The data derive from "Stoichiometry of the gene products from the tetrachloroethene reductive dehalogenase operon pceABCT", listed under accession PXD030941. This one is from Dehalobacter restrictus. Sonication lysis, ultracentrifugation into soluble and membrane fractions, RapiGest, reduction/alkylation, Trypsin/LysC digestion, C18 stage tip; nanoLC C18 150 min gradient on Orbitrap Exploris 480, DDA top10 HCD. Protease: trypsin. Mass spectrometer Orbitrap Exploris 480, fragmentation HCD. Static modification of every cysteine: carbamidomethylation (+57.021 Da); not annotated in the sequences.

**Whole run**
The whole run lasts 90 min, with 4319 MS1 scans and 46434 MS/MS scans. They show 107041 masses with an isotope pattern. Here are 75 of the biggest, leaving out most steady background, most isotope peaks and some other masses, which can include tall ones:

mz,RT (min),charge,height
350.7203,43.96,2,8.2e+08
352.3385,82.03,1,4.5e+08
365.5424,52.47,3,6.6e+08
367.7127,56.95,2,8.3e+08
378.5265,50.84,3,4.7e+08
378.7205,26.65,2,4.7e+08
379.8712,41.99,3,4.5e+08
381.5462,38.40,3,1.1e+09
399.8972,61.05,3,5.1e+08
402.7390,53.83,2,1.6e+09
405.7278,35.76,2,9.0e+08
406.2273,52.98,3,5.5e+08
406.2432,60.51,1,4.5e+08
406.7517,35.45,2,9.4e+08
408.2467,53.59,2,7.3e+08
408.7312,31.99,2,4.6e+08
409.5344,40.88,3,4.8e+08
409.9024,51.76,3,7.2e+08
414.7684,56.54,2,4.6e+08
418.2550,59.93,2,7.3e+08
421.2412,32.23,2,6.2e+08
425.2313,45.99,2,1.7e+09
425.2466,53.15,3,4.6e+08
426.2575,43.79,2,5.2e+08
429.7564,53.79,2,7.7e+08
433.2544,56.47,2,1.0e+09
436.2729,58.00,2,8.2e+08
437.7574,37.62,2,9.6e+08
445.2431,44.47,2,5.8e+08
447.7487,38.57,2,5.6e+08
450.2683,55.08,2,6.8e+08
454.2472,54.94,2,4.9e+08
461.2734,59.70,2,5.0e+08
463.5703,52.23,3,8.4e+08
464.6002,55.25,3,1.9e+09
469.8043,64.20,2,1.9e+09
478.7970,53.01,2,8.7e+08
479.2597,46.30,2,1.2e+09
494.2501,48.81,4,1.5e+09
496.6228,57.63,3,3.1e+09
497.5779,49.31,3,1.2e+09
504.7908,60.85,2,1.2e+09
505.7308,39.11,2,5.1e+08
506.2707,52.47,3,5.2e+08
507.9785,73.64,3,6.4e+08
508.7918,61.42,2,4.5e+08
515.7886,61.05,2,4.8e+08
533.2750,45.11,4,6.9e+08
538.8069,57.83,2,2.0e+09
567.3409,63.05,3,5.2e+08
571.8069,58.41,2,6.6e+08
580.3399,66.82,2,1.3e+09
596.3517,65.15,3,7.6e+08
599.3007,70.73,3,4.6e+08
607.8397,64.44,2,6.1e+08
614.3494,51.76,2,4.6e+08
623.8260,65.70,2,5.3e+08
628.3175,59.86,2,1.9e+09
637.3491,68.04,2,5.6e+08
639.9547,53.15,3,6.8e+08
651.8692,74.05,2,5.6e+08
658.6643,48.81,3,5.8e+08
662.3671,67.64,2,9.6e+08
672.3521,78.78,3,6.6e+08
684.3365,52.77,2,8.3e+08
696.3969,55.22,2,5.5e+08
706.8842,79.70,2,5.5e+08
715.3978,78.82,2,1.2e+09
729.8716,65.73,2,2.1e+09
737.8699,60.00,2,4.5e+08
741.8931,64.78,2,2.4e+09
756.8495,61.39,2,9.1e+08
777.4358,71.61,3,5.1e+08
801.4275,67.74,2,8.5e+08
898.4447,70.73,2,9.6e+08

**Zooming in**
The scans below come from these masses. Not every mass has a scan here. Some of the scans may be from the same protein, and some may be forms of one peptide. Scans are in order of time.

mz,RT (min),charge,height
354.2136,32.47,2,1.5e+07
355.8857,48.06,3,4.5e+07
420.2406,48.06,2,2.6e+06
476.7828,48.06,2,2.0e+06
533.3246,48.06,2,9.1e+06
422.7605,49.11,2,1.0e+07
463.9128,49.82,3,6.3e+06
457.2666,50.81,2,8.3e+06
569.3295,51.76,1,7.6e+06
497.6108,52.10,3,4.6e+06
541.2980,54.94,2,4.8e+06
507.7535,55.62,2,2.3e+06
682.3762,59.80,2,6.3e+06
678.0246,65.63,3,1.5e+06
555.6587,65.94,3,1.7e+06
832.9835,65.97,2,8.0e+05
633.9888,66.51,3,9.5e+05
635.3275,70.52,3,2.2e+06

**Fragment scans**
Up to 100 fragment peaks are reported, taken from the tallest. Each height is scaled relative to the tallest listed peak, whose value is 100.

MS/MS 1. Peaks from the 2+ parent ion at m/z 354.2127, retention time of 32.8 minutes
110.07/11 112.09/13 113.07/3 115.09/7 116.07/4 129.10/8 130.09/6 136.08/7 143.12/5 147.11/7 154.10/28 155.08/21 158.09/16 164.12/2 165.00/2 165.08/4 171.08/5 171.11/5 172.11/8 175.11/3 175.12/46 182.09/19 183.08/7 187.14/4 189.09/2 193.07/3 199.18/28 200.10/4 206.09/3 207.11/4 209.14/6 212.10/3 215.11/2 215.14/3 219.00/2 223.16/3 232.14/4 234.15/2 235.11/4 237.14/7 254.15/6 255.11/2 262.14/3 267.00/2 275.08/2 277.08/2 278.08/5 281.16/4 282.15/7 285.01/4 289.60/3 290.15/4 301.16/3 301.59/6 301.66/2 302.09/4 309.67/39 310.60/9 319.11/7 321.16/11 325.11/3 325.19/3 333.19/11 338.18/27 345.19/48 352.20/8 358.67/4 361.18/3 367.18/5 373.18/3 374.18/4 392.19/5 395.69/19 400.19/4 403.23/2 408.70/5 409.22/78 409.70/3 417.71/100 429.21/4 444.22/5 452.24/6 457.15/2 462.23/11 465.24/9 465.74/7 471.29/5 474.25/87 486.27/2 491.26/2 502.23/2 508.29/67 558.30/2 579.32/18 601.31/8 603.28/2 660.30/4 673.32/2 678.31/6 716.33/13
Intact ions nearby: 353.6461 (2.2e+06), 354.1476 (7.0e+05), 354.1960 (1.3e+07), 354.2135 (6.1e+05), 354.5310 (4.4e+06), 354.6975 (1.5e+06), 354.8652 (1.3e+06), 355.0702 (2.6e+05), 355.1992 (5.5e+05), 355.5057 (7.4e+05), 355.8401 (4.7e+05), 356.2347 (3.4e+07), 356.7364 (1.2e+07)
Ions assigned: nothing assigned
Candidates, best first: none found

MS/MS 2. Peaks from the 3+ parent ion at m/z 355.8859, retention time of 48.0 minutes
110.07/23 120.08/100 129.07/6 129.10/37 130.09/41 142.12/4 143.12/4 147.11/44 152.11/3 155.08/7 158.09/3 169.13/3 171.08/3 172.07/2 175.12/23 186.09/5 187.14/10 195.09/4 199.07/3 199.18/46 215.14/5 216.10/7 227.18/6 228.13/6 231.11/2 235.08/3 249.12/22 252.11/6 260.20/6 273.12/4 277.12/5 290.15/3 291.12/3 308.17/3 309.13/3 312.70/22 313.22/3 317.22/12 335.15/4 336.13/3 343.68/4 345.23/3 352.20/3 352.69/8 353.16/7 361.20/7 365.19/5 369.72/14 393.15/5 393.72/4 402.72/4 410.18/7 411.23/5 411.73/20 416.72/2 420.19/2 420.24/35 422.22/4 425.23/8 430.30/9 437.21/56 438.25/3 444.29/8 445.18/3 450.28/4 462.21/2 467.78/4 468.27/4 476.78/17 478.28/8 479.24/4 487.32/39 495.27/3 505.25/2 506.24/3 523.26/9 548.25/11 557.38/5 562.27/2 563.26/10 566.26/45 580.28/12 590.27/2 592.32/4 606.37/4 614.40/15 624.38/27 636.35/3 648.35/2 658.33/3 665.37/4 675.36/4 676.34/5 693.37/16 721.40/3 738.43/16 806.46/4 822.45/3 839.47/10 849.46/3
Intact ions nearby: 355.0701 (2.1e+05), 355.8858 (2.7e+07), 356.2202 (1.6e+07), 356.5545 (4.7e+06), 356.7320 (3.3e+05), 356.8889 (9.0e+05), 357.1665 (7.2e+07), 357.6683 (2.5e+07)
Ions assigned:
- 147.11: y1 +K
- 260.20: y2 +L
- 317.22: y3 +G
- 430.30: y4 +I
- 487.32: y5 +G
- 624.38: y6 +H
- 312.70: y6^2
- 738.43: y7 +N
- 369.72: y7^2
- 839.47: y8 +T
- 420.24: y8^2
- 476.78: y9^2 +L
- 227.18: b2 +LL
- 636.35: b6
- 806.46: b8 +IG
- 129.10: y1-H2O
- 130.09: y1-NH3
- 721.40: y7-NH3
- 361.20: y7-NH3^2
- 822.45: y8-NH3
- 411.23: y8-H2O^2
- 411.73: y8-NH3^2
- 467.78: y9-H2O^2
- 468.27: y9-NH3^2
- 199.18: a2
- 187.14: int(LT-CO)
- 195.09: int(HG)
- 215.14: int(LT)
- 216.10: int(TN)
- 228.13: int(GIG)
- 252.11: int(NH)
- 308.17: int(HGI)
- 309.13: int(NHG)
- 335.15: int(TNH-H2O)
- 353.16: int(TNH)
- 365.19: int(HGIG)
- 410.18: int(TNHG)
- 422.22: int(NHGI)
- 110.07: immonium H
Candidates, best first:
- LLTNHGIGLK - confident
Protein: LysR family transcriptional regulator (GQ588_06400, A0A857DII0)

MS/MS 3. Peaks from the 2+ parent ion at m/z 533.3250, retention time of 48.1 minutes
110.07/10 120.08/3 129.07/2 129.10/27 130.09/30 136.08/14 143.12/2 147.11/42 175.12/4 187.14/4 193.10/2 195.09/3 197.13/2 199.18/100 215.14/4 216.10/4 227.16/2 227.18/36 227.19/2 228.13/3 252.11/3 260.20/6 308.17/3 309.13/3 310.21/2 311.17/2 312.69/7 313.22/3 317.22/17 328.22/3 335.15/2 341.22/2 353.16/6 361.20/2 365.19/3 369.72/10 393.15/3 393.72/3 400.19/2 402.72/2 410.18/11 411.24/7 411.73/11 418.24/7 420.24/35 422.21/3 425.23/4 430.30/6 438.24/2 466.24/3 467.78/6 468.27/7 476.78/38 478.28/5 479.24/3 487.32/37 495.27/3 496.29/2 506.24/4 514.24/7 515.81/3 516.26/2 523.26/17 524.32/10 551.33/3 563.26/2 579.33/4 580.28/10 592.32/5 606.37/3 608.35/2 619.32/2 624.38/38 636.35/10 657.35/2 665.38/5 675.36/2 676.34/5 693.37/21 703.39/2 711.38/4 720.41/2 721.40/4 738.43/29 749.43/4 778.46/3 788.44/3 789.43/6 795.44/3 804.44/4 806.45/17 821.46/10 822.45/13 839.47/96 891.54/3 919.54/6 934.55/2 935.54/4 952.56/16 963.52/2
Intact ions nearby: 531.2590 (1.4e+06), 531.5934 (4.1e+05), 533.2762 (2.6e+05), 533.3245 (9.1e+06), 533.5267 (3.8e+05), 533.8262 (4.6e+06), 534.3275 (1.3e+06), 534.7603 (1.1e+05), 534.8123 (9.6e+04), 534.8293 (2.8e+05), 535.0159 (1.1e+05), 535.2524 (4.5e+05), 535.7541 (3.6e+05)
Same neutral mass as scan 2, at another charge and at about the same time. Shared peaks include that scan's y5, y6, y6^2, y7, y7^2, y8, y8^2 and y9^2.
Ions assigned:
- 147.11: y1 +K
- 260.20: y2 +L
- 317.22: y3 +G
- 430.30: y4 +I
- 487.32: y5 +G
- 624.38: y6 +H
- 312.69: y6^2
- 738.43: y7 +N
- 369.72: y7^2
- 839.47: y8 +T
- 420.24: y8^2
- 952.56: y9 +L
- 476.78: y9^2
- 227.18: b2 +LL
- 328.22: b3 +T
- 579.33: b5 +NH
- 636.35: b6 +G
- 749.43: b7 +I
- 806.45: b8 +G
- 919.54: b9 +L
- 129.10: y1-H2O
- 130.09: y1-NH3
- 721.40: y7-NH3
- 361.20: y7-NH3^2
- 821.46: y8-H2O
- 822.45: y8-NH3
- 411.24: y8-H2O^2
- 411.73: y8-NH3^2
- 934.55: y9-H2O
- 935.54: y9-NH3
- 467.78: y9-H2O^2
- 468.27: y9-NH3^2
- 310.21: b3-H2O
- 619.32: b6-NH3
- 788.44: b8-H2O
- 789.43: b8-NH3
- 199.18: a2
- 551.33: a5
- 608.35: a6
- 778.46: a8
- 891.54: a9
- 524.32: prec-H2O^2
- 187.14: int(LT-CO)
- 195.09: int(HG)
- 197.13: int(LT-H2O)
- 215.14: int(LT)
- 216.10: int(TN)
- 228.13: int(GIG)
- 252.11: int(NH)
- 308.17: int(HGI)
- 309.13: int(NHG)
- 335.15: int(TNH-H2O)
- 341.22: int(GIGL)
- 353.16: int(TNH)
- 365.19: int(HGIG)
- 410.18: int(TNHG)
- 422.21: int(NHGI)
- 466.24: int(LTNH)
- 110.07: immonium H
Candidates, best first:
- LLTNHGIGLK - confident
Protein: LysR family transcriptional regulator (GQ588_06400, A0A857DII0)

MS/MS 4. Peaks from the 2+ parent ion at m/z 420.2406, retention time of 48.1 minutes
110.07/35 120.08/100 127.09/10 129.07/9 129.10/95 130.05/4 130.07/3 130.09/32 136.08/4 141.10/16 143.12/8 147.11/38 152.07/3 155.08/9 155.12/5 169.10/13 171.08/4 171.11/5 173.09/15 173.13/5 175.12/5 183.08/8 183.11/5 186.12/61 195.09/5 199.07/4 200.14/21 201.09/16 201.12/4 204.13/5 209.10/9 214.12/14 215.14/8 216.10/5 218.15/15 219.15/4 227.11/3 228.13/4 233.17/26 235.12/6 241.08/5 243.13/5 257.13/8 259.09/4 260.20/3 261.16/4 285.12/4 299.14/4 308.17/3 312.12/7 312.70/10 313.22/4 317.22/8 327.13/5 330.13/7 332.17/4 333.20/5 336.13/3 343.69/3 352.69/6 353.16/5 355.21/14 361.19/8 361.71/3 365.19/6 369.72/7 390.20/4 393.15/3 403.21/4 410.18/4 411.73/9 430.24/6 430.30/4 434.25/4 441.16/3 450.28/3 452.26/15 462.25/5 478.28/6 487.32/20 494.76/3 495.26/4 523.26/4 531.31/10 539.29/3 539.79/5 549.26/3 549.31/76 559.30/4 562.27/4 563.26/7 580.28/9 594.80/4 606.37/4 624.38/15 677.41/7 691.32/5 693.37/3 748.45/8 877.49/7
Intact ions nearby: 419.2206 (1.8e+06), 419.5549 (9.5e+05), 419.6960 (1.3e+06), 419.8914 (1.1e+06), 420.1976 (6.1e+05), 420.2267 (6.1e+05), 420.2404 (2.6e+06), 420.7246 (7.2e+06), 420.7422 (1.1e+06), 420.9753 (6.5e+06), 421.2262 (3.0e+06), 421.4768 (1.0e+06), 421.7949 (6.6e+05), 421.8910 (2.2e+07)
Relative to scan 3, the neutral mass is about 226.17 Da lighter. The two peak together, so the shorter may have broken off the longer in the ion source. The peaks in common include that scan's y1, y2, y3, y4, y5, y6, y6^2 and y7^2. Shifted by that mass: that scan's b5 to 353.16 (b3 here), b6 to 410.18 (b4 here), b7 to 523.26 (b5 here), b8 to 580.28 (b6 here), b9 to 693.37 (b7 here).
Ions assigned:
- 147.11: y1 +K
- 260.20: y2 +L
- 317.22: y3 +G
- 430.30: y4 +I
- 487.32: y5 +G
- 624.38: y6 +H
- 312.70: y6^2
- 369.72: y7^2 +N
- 216.10: b2 +TN
- 353.16: b3 +H
- 410.18: b4 +G
- 523.26: b5 +I
- 580.28: b6 +G
- 693.37: b7 +L
- 129.10: y1-H2O
- 130.09: y1-NH3
- 199.07: b2-NH3
- 336.13: b3-NH3
- 393.15: b4-NH3
- 562.27: b6-H2O
- 563.26: b6-NH3
- 495.26: a5
- 411.73: prec-NH3^2
- 228.13: int(GIG)
- 308.17: int(HGI)
- 365.19: int(HGIG)
- 110.07: immonium H
Candidates, best first:
- TNHGIGLK - confident
Protein: LysR family transcriptional regulator (GQ588_06400, A0A857DII0)

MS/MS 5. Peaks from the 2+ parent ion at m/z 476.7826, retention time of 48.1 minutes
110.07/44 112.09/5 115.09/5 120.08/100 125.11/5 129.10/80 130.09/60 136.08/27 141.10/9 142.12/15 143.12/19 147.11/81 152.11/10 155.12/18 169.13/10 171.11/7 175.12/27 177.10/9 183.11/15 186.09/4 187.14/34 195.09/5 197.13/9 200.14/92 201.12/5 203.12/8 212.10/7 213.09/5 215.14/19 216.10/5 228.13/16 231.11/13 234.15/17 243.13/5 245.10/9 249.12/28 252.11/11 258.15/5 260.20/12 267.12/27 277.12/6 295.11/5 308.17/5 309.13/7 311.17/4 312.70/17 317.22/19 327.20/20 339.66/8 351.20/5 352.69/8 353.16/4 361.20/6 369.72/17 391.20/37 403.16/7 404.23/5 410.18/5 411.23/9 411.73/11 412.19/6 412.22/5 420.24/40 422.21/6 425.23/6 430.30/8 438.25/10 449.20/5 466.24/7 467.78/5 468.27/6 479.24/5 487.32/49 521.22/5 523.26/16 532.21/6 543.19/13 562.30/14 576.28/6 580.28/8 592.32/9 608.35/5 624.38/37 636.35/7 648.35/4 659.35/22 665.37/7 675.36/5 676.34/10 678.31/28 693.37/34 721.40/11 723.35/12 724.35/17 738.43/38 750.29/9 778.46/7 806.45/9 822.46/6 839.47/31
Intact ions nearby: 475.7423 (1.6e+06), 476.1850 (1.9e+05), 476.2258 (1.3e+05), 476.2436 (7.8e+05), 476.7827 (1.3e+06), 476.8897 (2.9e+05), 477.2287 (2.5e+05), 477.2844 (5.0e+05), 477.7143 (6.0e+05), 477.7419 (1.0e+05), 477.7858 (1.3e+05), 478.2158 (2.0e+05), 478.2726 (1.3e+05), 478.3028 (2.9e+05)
Relative to scan 4, the neutral mass is about 113.08 Da heavier. The two peak together, so the shorter may have broken off the longer in the ion source. Shared peaks include that scan's y1, y2, y3, y4, y5, y6, y6^2 and y7^2. Shifted by that mass: scan 4's b3 to 466.24 (b4 here), b4 to 523.26 (b5 here), b5 to 636.35 (b6 here), b6 to 693.37 (b7 here), b7 to 806.45 (b8 here).
Ions assigned:
- 147.11: y1 +K
- 260.20: y2 +L
- 317.22: y3 +G
- 430.30: y4 +I
- 487.32: y5 +G
- 624.38: y6 +H
- 312.70: y6^2
- 738.43: y7 +N
- 369.72: y7^2
- 839.47: y8 +T
- 420.24: y8^2
- 215.14: b2 +LT
- 466.24: b4 +NH
- 523.26: b5 +G
- 636.35: b6 +I
- 693.37: b7 +G
- 806.45: b8 +L
- 129.10: y1-H2O
- 130.09: y1-NH3
- 721.40: y7-NH3
- 361.20: y7-NH3^2
- 411.23: y8-H2O^2
- 411.73: y8-NH3^2
- 197.13: b2-H2O
- 311.17: b3-H2O
- 675.36: b7-H2O
- 676.34: b7-NH3
- 187.14: a2
- 438.25: a4
- 608.35: a6
- 665.37: a7
- 778.46: a8
- 467.78: prec-H2O^2
- 468.27: prec-NH3^2
- 143.12: int(GI-CO)
- 171.11: int(GI)
- 195.09: int(HG)
- 216.10: int(TN)
- 228.13: int(GIG)
- 252.11: int(NH)
- 308.17: int(HGI)
- 309.13: int(NHG)
- 353.16: int(TNH)
- 410.18: int(TNHG)
- 422.21: int(NHGI)
- 110.07: immonium H
Candidates, best first:
- LTNHGIGLK - confident
Protein: LysR family transcriptional regulator (GQ588_06400, A0A857DII0)

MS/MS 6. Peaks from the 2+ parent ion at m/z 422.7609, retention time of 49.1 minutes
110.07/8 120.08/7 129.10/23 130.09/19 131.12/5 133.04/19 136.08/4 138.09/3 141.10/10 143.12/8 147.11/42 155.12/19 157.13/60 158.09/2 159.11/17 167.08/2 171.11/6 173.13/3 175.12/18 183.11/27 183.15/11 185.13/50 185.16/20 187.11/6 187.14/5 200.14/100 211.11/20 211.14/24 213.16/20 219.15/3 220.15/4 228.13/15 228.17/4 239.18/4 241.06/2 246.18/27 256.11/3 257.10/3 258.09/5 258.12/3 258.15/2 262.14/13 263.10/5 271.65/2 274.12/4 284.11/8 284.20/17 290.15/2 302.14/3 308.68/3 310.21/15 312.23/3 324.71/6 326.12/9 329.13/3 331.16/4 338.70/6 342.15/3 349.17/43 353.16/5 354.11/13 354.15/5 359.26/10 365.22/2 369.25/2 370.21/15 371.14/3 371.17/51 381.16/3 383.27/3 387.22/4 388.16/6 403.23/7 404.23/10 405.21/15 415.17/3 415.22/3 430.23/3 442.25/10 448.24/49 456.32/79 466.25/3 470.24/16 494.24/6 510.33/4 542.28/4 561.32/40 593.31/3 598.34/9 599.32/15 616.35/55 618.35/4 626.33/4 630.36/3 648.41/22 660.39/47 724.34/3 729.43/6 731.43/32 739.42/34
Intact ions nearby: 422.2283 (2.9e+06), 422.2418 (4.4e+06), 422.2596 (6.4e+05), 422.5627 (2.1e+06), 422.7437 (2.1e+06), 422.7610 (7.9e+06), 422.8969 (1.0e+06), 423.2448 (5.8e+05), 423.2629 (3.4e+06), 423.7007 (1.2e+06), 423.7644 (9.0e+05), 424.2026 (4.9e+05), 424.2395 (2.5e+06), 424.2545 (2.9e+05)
Ions assigned:
- 147.11: y1 +K
- 262.14: y2 +D
- 349.17: y3 +S
- 448.24: y4 +V
- 561.32: y5 +I
- 660.39: y6 +V
- 731.43: y7 +A
- 185.13: b2 +LA
- 284.20: b3 +V
- 129.10: y1-H2O
- 130.09: y1-NH3
- 331.16: y3-H2O
- 430.23: y4-H2O
- 157.13: a2
- 302.14: int(VSD)
- 312.23: int(VIV)
- 383.27: int(AVIV)
- 415.22: int(IVSD)
Candidates, best first:
- LAVIVSDK - confident
Protein: LysR family transcriptional regulator (GQ588_06400, A0A857DII0)
Likely interfering peptide: NLCPLVK (2+), giving b2 228.13, y2 246.18, y3 359.26, b3 388.16, y4 456.32, y5 616.35, y6 729.43

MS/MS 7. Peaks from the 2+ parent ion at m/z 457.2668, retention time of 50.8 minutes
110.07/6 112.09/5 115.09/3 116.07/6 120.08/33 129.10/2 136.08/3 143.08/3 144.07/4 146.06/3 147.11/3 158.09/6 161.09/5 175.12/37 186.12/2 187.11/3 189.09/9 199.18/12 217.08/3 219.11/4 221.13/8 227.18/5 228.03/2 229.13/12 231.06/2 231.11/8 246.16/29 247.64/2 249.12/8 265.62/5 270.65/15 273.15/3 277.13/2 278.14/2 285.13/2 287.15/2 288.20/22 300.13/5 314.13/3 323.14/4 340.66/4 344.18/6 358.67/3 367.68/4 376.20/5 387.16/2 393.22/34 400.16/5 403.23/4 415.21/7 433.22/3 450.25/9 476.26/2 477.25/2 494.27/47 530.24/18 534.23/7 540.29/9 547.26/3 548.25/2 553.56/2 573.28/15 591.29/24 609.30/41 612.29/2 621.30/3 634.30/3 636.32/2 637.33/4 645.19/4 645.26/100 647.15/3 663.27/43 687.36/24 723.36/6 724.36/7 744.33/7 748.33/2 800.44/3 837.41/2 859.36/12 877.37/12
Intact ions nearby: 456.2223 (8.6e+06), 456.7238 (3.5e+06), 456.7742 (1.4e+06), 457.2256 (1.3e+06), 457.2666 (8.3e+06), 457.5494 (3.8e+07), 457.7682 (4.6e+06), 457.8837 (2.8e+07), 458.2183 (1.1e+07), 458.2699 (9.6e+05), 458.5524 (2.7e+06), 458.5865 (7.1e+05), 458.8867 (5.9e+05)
Ions assigned:
- 175.12: y1 +R
- 288.20: y2 +I
- 403.23: y3 +D
- 540.29: y4 +H
- 270.65: y4^2
- 687.36: y5 +F
- 344.18: y5^2
- 800.44: y6 +I
- 227.18: b2 +LI
- 158.09: y1-NH3
- 199.18: a2
- 400.16: int(FHD)
- 110.07: immonium H
- 112.09: immonium R-NH3
- 120.08: immonium F
Candidates, best first:
- LIFHDIR - probable
Protein: LysR family transcriptional regulator (GQ588_06400, A0A857DII0)

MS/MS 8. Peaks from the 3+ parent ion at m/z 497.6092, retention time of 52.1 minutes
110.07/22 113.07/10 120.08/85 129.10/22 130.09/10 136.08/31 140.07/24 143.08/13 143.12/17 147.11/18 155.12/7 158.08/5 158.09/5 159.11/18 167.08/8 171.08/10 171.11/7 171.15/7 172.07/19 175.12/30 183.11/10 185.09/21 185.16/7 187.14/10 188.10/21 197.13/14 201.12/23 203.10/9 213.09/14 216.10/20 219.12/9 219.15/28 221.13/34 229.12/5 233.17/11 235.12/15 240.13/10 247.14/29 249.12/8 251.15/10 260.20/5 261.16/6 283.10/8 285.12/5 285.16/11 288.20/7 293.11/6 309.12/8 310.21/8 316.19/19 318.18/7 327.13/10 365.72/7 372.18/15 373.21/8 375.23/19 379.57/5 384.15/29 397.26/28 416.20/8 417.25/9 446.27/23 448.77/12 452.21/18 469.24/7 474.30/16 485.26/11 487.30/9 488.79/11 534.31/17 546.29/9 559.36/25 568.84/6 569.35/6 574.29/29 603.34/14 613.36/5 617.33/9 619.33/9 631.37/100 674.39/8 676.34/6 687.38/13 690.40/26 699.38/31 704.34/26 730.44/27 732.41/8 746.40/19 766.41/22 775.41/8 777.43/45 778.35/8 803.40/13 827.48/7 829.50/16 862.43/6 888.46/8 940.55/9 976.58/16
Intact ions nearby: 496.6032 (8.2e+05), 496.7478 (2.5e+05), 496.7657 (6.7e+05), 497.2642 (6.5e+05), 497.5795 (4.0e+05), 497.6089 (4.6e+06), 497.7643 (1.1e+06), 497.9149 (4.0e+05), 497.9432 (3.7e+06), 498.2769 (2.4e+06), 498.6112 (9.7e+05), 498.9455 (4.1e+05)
Ions assigned:
- 147.11: y1 +K
- 260.20: y2 +L
- 397.26: y3 +H
- 534.31: y4 +H
- 631.37: y5 +P
- 316.19: y5^2
- 730.44: y6 +V
- 365.72: y6^2
- 829.50: y7 +V
- 976.58: y8 +F
- 488.79: y8^2
- 129.10: y1-H2O
- 130.09: y1-NH3
- 213.09: b2-H2O
- 327.13: b3-H2O
- 384.15: b4-H2O
- 203.10: a2
- 285.16: int(NGI)
- 318.18: int(GIF)
- 372.18: int(PHH)
- 417.25: int(GIFV)
- 485.26: int(PHHL)
- 110.07: immonium H
- 120.08: immonium F
Candidates, best first:
- ETNGIFVVPHHLK - confident
Protein: LysR family transcriptional regulator (GQ588_06400, A0A857DII0)
Likely interfering peptide: EVYEVSLR (2+), giving y1 175.12, b2 229.12, y2 288.20, y3 375.23, y4 474.30, y5 603.34, y6 766.41

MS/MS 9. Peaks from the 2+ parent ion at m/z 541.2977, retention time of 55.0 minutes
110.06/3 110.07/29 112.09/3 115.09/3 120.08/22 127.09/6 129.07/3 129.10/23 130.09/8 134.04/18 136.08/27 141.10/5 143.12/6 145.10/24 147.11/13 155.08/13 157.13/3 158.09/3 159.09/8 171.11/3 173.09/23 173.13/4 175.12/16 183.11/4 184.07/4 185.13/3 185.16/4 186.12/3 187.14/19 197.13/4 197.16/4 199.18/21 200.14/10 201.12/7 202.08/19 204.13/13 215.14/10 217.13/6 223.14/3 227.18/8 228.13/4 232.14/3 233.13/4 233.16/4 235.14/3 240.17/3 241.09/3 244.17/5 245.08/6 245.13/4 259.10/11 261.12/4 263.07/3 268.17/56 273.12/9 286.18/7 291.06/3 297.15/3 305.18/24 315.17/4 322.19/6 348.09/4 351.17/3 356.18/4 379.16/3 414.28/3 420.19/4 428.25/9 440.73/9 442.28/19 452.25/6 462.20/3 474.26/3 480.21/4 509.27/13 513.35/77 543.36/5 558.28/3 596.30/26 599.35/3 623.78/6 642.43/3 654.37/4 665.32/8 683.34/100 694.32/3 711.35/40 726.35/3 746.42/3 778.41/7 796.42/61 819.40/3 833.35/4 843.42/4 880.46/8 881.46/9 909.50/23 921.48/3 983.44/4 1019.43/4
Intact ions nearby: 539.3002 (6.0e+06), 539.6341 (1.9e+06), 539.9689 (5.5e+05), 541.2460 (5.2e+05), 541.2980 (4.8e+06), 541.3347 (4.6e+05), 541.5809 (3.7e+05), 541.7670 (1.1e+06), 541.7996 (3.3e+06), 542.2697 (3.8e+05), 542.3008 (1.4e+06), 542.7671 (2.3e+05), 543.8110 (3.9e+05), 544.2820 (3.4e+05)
Ions assigned:
- 147.11: y1 +K
- 204.13: y2 +G
- 305.18: y3 +T
- 452.25: y4 +F
- 509.27: y5 +G
- 596.30: y6 +S
- 683.34: y7 +S
- 796.42: y8 +L
- 909.50: y9 +L
- 173.09: b2 +AT
- 286.18: b3 +L
- 129.10: y1-H2O
- 130.09: y1-NH3
- 186.12: y2-H2O
- 665.32: y7-H2O
- 778.41: y8-H2O
- 155.08: b2-H2O
- 268.17: b3-H2O
- 145.10: a2
- 173.13: int(LS-CO)
- 183.11: int(LS-H2O)
- 187.14: int(TL-CO)
- 197.13: int(TL-H2O)
- 199.18: int(LL-CO)
- 201.12: int(LS)
- 215.14: int(TL)
- 227.18: int(LL)
- 379.16: int(SSGF)
- 120.08: immonium F
Candidates, best first:
- ATLLSSGFTGK - confident
Protein: LysR family transcriptional regulator (GQ588_06400, A0A857DII0)

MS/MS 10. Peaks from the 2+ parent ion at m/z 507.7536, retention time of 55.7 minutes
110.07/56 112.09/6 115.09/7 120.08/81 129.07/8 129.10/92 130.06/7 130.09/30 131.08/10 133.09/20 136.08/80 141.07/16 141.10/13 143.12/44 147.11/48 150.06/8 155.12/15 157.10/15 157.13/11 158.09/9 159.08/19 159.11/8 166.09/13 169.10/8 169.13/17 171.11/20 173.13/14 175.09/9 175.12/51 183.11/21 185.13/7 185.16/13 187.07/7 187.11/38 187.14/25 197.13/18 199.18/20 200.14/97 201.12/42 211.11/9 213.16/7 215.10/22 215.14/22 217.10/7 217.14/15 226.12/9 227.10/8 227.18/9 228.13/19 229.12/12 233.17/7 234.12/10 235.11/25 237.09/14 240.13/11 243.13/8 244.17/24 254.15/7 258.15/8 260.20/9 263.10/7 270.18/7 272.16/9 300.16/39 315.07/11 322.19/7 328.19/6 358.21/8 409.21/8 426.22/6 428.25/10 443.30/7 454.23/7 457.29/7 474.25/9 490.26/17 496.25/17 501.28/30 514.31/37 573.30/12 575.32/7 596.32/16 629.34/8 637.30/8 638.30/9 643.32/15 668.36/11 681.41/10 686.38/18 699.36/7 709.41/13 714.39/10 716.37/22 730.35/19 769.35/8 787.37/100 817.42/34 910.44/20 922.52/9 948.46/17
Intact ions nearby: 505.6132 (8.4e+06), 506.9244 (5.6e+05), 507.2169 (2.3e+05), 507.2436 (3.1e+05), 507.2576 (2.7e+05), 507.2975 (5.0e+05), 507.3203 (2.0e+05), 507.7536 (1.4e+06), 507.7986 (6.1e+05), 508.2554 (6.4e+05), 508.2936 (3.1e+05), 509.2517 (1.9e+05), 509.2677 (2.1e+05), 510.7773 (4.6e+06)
Ions assigned:
- 175.12: y1 +R
- 322.19: y2 +F
- 496.25: y4 +SS
- 643.32: y5 +F
- 730.35: y6 +S
- 787.37: y7 +G
- 228.13: b2 +NL
- 158.09: y1-NH3
- 211.11: b2-NH3
- 200.14: a2
- 240.13: int(LGS-H2O)
- 258.15: int(LGS)
- 112.09: immonium R-NH3
- 120.08: immonium F
Candidates, best first:
- NLGSFSSFR - confident
Protein: DUF4003 family protein (GQ588_14050, A0A857DLS9)

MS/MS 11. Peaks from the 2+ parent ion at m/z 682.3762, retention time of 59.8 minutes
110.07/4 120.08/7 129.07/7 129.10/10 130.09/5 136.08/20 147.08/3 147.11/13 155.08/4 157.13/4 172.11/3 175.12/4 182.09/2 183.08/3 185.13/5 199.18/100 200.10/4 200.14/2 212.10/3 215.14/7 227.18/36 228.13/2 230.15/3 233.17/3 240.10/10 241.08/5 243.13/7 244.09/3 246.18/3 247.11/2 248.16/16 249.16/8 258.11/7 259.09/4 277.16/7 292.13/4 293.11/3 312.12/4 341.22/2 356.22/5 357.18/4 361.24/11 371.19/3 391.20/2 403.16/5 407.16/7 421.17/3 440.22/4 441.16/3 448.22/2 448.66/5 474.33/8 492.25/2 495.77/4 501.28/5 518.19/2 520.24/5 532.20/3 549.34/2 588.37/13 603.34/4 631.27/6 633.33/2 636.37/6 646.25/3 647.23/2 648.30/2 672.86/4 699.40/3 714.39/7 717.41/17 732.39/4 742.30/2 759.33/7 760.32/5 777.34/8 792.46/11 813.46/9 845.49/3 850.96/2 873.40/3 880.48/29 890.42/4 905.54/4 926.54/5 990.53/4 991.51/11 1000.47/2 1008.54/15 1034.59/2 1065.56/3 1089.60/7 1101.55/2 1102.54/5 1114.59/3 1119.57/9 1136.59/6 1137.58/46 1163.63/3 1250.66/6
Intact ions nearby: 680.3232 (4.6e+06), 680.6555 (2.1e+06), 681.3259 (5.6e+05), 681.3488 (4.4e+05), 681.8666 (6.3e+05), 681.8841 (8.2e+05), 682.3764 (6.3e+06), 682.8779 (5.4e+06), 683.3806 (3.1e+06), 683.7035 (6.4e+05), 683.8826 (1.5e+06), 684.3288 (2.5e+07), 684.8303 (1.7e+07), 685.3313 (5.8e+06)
Ions assigned:
- 147.11: y1 +K
- 248.16: y2 +T
- 361.24: y3 +L
- 474.33: y4 +L
- 588.37: y5 +N
- 717.41: y6 +E
- 880.48: y7 +Y
- 1008.54: y8 +Q
- 1137.58: y9 +E
- 1250.66: y10 +I
- 227.18: b2 +II
- 356.22: b3 +E
- 890.42: b7
- 129.10: y1-H2O
- 130.09: y1-NH3
- 230.15: y2-H2O
- 699.40: y6-H2O
- 990.53: y8-H2O
- 991.51: y8-NH3
- 495.77: y8-H2O^2
- 1119.57: y9-H2O
- 873.40: b7-NH3
- 199.18: a2
- 200.14: int(NL-CO)
- 215.14: int(LT)
- 228.13: int(NL)
- 240.10: int(EQ-H2O)
- 243.13: int(IE)
- 244.09: int(EN)
- 258.11: int(EQ)
- 292.13: int(QY)
- 293.11: int(YE)
- 341.22: int(NLL)
- 357.18: int(ENL)
- 371.19: int(IEQ)
- 403.16: int(EQY-H2O)
- 407.16: int(YEN)
- 421.17: int(EQY)
- 520.24: int(YENL)
- 136.08: immonium Y
Candidates, best first:
- IIEQYENLLTK - confident
Protein: LysR family transcriptional regulator (GQ588_06400, A0A857DII0)

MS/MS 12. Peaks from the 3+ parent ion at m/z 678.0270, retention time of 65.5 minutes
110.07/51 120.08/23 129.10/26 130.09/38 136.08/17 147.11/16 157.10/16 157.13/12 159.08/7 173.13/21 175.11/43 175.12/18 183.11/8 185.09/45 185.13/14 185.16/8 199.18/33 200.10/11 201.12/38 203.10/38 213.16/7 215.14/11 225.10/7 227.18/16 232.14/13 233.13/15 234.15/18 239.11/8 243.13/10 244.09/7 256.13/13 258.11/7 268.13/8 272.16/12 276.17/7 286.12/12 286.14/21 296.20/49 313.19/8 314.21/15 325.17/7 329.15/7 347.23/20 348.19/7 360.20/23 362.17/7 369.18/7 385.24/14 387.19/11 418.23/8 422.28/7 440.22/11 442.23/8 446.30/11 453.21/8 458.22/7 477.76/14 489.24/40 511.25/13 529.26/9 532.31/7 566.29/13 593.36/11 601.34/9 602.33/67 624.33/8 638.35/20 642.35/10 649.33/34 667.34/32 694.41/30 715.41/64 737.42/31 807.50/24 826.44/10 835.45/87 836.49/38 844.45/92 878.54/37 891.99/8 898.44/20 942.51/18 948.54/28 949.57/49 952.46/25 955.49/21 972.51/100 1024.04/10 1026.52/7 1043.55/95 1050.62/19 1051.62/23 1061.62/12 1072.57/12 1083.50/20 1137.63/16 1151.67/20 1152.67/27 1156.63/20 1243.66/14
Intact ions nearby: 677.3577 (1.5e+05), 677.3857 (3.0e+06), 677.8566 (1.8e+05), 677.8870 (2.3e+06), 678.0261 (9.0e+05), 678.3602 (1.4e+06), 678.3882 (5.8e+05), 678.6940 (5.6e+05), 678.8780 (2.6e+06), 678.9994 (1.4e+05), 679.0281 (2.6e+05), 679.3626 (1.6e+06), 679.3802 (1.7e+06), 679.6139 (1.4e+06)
Ions assigned:
- 147.11: y1 +K
- 422.28: y3 +FK
- 638.35: y5 +SE
- 737.42: y6 +V
- 836.49: y7 +V
- 949.57: y8 +I
- 1137.63: y10 +GM
- 225.10: b2 +HS
- 453.21: b4 +VE
- 566.29: b5 +L
- 667.34: b6 +T
- 952.46: b9 +PMG
- 1083.50: b10 +M
- 129.10: y1-H2O
- 130.09: y1-NH3
- 649.33: b6-H2O
- 325.17: b6-H2O^2
- 286.12: int(PMG)
- 110.07: immonium H
- 120.08: immonium F
Candidates, best first:
- HSVELTPMGMIVVSEFKK - confident
Protein: LysR family transcriptional regulator (GQ588_06400, A0A857DII0)
Likely interfering peptide: LSLAQEILEQGR (2+), giving y1 175.12, b2 201.12, y2 232.14, b3 314.21, y3 360.20, b4 385.24, y4 489.24, y5 602.33, b6 642.35, y6 715.41, y7 844.45, y8 972.51, y9 1043.55, y10 1156.63, y11 1243.66

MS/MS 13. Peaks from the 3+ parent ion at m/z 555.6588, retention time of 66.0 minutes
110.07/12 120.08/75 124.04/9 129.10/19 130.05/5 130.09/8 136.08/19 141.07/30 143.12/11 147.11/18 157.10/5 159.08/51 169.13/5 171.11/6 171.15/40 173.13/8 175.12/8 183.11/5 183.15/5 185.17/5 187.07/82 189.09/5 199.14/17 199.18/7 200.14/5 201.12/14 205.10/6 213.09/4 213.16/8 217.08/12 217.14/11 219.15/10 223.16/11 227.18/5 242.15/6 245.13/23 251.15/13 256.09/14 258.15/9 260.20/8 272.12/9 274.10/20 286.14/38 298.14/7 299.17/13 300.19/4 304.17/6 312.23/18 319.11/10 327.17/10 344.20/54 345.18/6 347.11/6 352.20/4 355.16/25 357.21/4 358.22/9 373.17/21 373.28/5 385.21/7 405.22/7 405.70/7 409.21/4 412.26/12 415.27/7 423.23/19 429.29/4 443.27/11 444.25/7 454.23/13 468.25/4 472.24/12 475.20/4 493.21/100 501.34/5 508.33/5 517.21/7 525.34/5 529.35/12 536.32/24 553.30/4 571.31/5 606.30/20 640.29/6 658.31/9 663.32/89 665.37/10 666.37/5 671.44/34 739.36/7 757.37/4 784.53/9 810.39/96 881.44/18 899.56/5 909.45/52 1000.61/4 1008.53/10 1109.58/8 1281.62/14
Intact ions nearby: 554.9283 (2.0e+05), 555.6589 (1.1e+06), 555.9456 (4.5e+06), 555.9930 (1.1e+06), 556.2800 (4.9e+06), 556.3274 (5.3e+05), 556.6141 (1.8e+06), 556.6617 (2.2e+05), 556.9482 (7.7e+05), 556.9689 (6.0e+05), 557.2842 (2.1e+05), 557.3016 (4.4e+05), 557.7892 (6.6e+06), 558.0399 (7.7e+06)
Ions assigned:
- 147.11: y1 +K
- 260.20: y2 +L
- 373.28: y3 +L
- 501.34: y4 +Q
- 671.44: y6 +GI
- 784.53: y7 +I
- 899.56: y8 +D
- 1000.61: y9 +T
- 251.15: b2 +HI
- 352.20: b3 +T
- 423.23: b4 +A
- 536.32: b5 +I
- 881.44: b8 +ETD
- 129.10: y1-H2O
- 130.09: y1-NH3
- 405.22: b4-H2O
- 223.16: a2
- 508.33: a5
- 110.07: immonium H
Candidates, best first:
- HITAIETDIGIQLLK - probable
Protein: LysR family transcriptional regulator (GQ588_06400, A0A857DII0)

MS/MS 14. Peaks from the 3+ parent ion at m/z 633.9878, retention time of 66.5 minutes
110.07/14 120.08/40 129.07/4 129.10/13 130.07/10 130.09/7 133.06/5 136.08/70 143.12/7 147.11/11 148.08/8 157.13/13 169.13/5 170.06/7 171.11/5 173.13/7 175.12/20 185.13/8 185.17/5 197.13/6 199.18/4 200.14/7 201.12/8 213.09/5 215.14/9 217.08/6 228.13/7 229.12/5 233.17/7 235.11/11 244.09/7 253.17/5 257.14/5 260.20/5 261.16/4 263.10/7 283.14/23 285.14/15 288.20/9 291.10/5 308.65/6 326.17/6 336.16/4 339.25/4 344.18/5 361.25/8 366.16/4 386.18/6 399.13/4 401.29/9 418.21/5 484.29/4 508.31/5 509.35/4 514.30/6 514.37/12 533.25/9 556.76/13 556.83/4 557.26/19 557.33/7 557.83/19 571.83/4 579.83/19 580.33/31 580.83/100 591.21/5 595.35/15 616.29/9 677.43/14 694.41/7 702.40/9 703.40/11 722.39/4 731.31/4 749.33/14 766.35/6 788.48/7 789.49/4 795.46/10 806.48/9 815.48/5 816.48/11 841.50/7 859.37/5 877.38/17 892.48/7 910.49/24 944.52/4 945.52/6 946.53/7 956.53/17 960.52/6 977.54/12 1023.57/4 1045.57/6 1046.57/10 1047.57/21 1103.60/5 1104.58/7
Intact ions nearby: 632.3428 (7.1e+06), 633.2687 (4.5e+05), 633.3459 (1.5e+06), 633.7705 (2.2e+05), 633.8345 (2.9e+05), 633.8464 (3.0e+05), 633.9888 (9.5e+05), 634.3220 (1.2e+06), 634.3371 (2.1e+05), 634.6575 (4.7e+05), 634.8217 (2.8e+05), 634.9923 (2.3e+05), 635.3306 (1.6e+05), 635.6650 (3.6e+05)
Ions assigned:
- 147.11: y1 +K
- 260.20: y2 +I
- 361.25: y3 +T
- 508.31: y4 +F
- 595.35: y5 +S
- 694.41: y6 +V
- 795.46: y7 +T
- 910.49: y8 +D
- 1023.57: y9 +I
- 285.14: b2 +HF
- 386.18: b3 +T
- 533.25: b4 +F
- 749.33: b6 +TD
- 877.38: b7 +Q
- 129.10: y1-H2O
- 130.09: y1-NH3
- 892.48: y8-H2O
- 616.29: b5-H2O
- 308.65: b5-H2O^2
- 731.31: b6-H2O
- 366.16: b6-H2O^2
- 859.37: b7-H2O
- 257.14: a2
- 336.16: int(SFT)
- 110.07: immonium H
- 120.08: immonium F
Candidates, best first:
- HFTFTDQIDTVSFTIK - confident
Protein: LysR family transcriptional regulator (GQ588_06400, A0A857DII0)

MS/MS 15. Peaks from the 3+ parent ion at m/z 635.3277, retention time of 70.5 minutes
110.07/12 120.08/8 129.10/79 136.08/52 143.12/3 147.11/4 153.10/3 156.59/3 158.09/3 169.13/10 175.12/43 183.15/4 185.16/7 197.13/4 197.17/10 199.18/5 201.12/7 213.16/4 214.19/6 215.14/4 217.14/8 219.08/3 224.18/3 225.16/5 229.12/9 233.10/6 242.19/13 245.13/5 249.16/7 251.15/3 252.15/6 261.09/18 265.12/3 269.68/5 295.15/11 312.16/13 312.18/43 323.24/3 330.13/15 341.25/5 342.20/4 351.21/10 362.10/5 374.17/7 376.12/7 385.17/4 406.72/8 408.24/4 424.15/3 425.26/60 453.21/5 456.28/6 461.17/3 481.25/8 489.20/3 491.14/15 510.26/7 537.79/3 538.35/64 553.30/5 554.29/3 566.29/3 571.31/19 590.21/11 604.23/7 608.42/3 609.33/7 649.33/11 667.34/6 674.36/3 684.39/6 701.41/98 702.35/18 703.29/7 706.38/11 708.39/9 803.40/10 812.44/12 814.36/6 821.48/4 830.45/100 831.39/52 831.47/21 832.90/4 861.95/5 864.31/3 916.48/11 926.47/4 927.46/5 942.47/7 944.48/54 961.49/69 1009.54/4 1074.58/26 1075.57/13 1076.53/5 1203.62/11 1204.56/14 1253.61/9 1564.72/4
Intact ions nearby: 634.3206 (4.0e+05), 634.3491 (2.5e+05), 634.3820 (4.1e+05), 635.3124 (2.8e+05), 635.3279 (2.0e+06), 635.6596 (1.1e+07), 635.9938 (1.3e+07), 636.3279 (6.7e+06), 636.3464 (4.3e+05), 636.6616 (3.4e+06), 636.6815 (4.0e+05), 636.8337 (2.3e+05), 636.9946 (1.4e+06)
Compared with scan 12, the neutral mass is about 128.10 Da lighter. Recurring here: that scan's b4, b5, b6 and y1. Shifted by that mass: that scan's y5 to 510.26 (y4 here), y6 to 609.33 (y5 here), y7 to 708.39 (y6 here), y8 to 821.48 (y7 here), y10 to 1009.54 (y9 here).
Ions assigned:
- 147.11: y1 +K
- 510.26: y4 +SEF
- 609.33: y5 +V
- 708.39: y6 +V
- 821.48: y7 +I
- 1009.54: y9 +GM
- 453.21: b4
- 566.29: b5 +L
- 667.34: b6 +T
- 129.10: y1-H2O
- 649.33: b6-H2O
- 110.07: immonium H
- 120.08: immonium F
Candidates, best first:
- HSVELTPMGMIVVSEFK - probable
Protein: LysR family transcriptional regulator (GQ588_06400, A0A857DII0)

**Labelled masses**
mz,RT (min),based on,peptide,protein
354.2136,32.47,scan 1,unknown,-
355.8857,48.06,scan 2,LLTNHGIGLK,LysR family transcriptional regulator (A0A857DII0)
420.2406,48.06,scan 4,TNHGIGLK,LysR family transcriptional regulator (A0A857DII0)
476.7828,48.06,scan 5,LTNHGIGLK,LysR family transcriptional regulator (A0A857DII0)
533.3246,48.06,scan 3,LLTNHGIGLK,LysR family transcriptional regulator (A0A857DII0)
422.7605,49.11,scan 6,LAVIVSDK,LysR family transcriptional regulator (A0A857DII0)
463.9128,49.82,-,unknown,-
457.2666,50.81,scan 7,LIFHDIR,LysR family transcriptional regulator (A0A857DII0)
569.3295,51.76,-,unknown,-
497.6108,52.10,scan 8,ETNGIFVVPHHLK,LysR family transcriptional regulator (A0A857DII0)
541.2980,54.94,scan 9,ATLLSSGFTGK,LysR family transcriptional regulator (A0A857DII0)
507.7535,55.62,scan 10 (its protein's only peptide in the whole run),NLGSFSSFR,DUF4003 family protein (A0A857DLS9) (rests on one peptide)
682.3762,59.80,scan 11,IIEQYENLLTK,LysR family transcriptional regulator (A0A857DII0)
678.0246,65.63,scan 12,HSVELTPMGMIVVSEFKK,LysR family transcriptional regulator (A0A857DII0)
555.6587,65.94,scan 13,HITAIETDIGIQLLK,LysR family transcriptional regulator (A0A857DII0)
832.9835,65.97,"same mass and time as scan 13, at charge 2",HITAIETDIGIQLLK,LysR family transcriptional regulator (A0A857DII0)
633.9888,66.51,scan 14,HFTFTDQIDTVSFTIK,LysR family transcriptional regulator (A0A857DII0)
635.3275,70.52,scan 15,HSVELTPMGMIVVSEFK,LysR family transcriptional regulator (A0A857DII0)

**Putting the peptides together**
- Scans 2, 3, 4, 5, 6, 7, 8, 9, 11, 12, 13, 14 and 15: 12 peptides of LysR family transcriptional regulator (GQ588_06400, A0A857DII0). These scans cover residues 35-49, 53-92, 157-163, 167-174 and 209-247 of its 292 residues.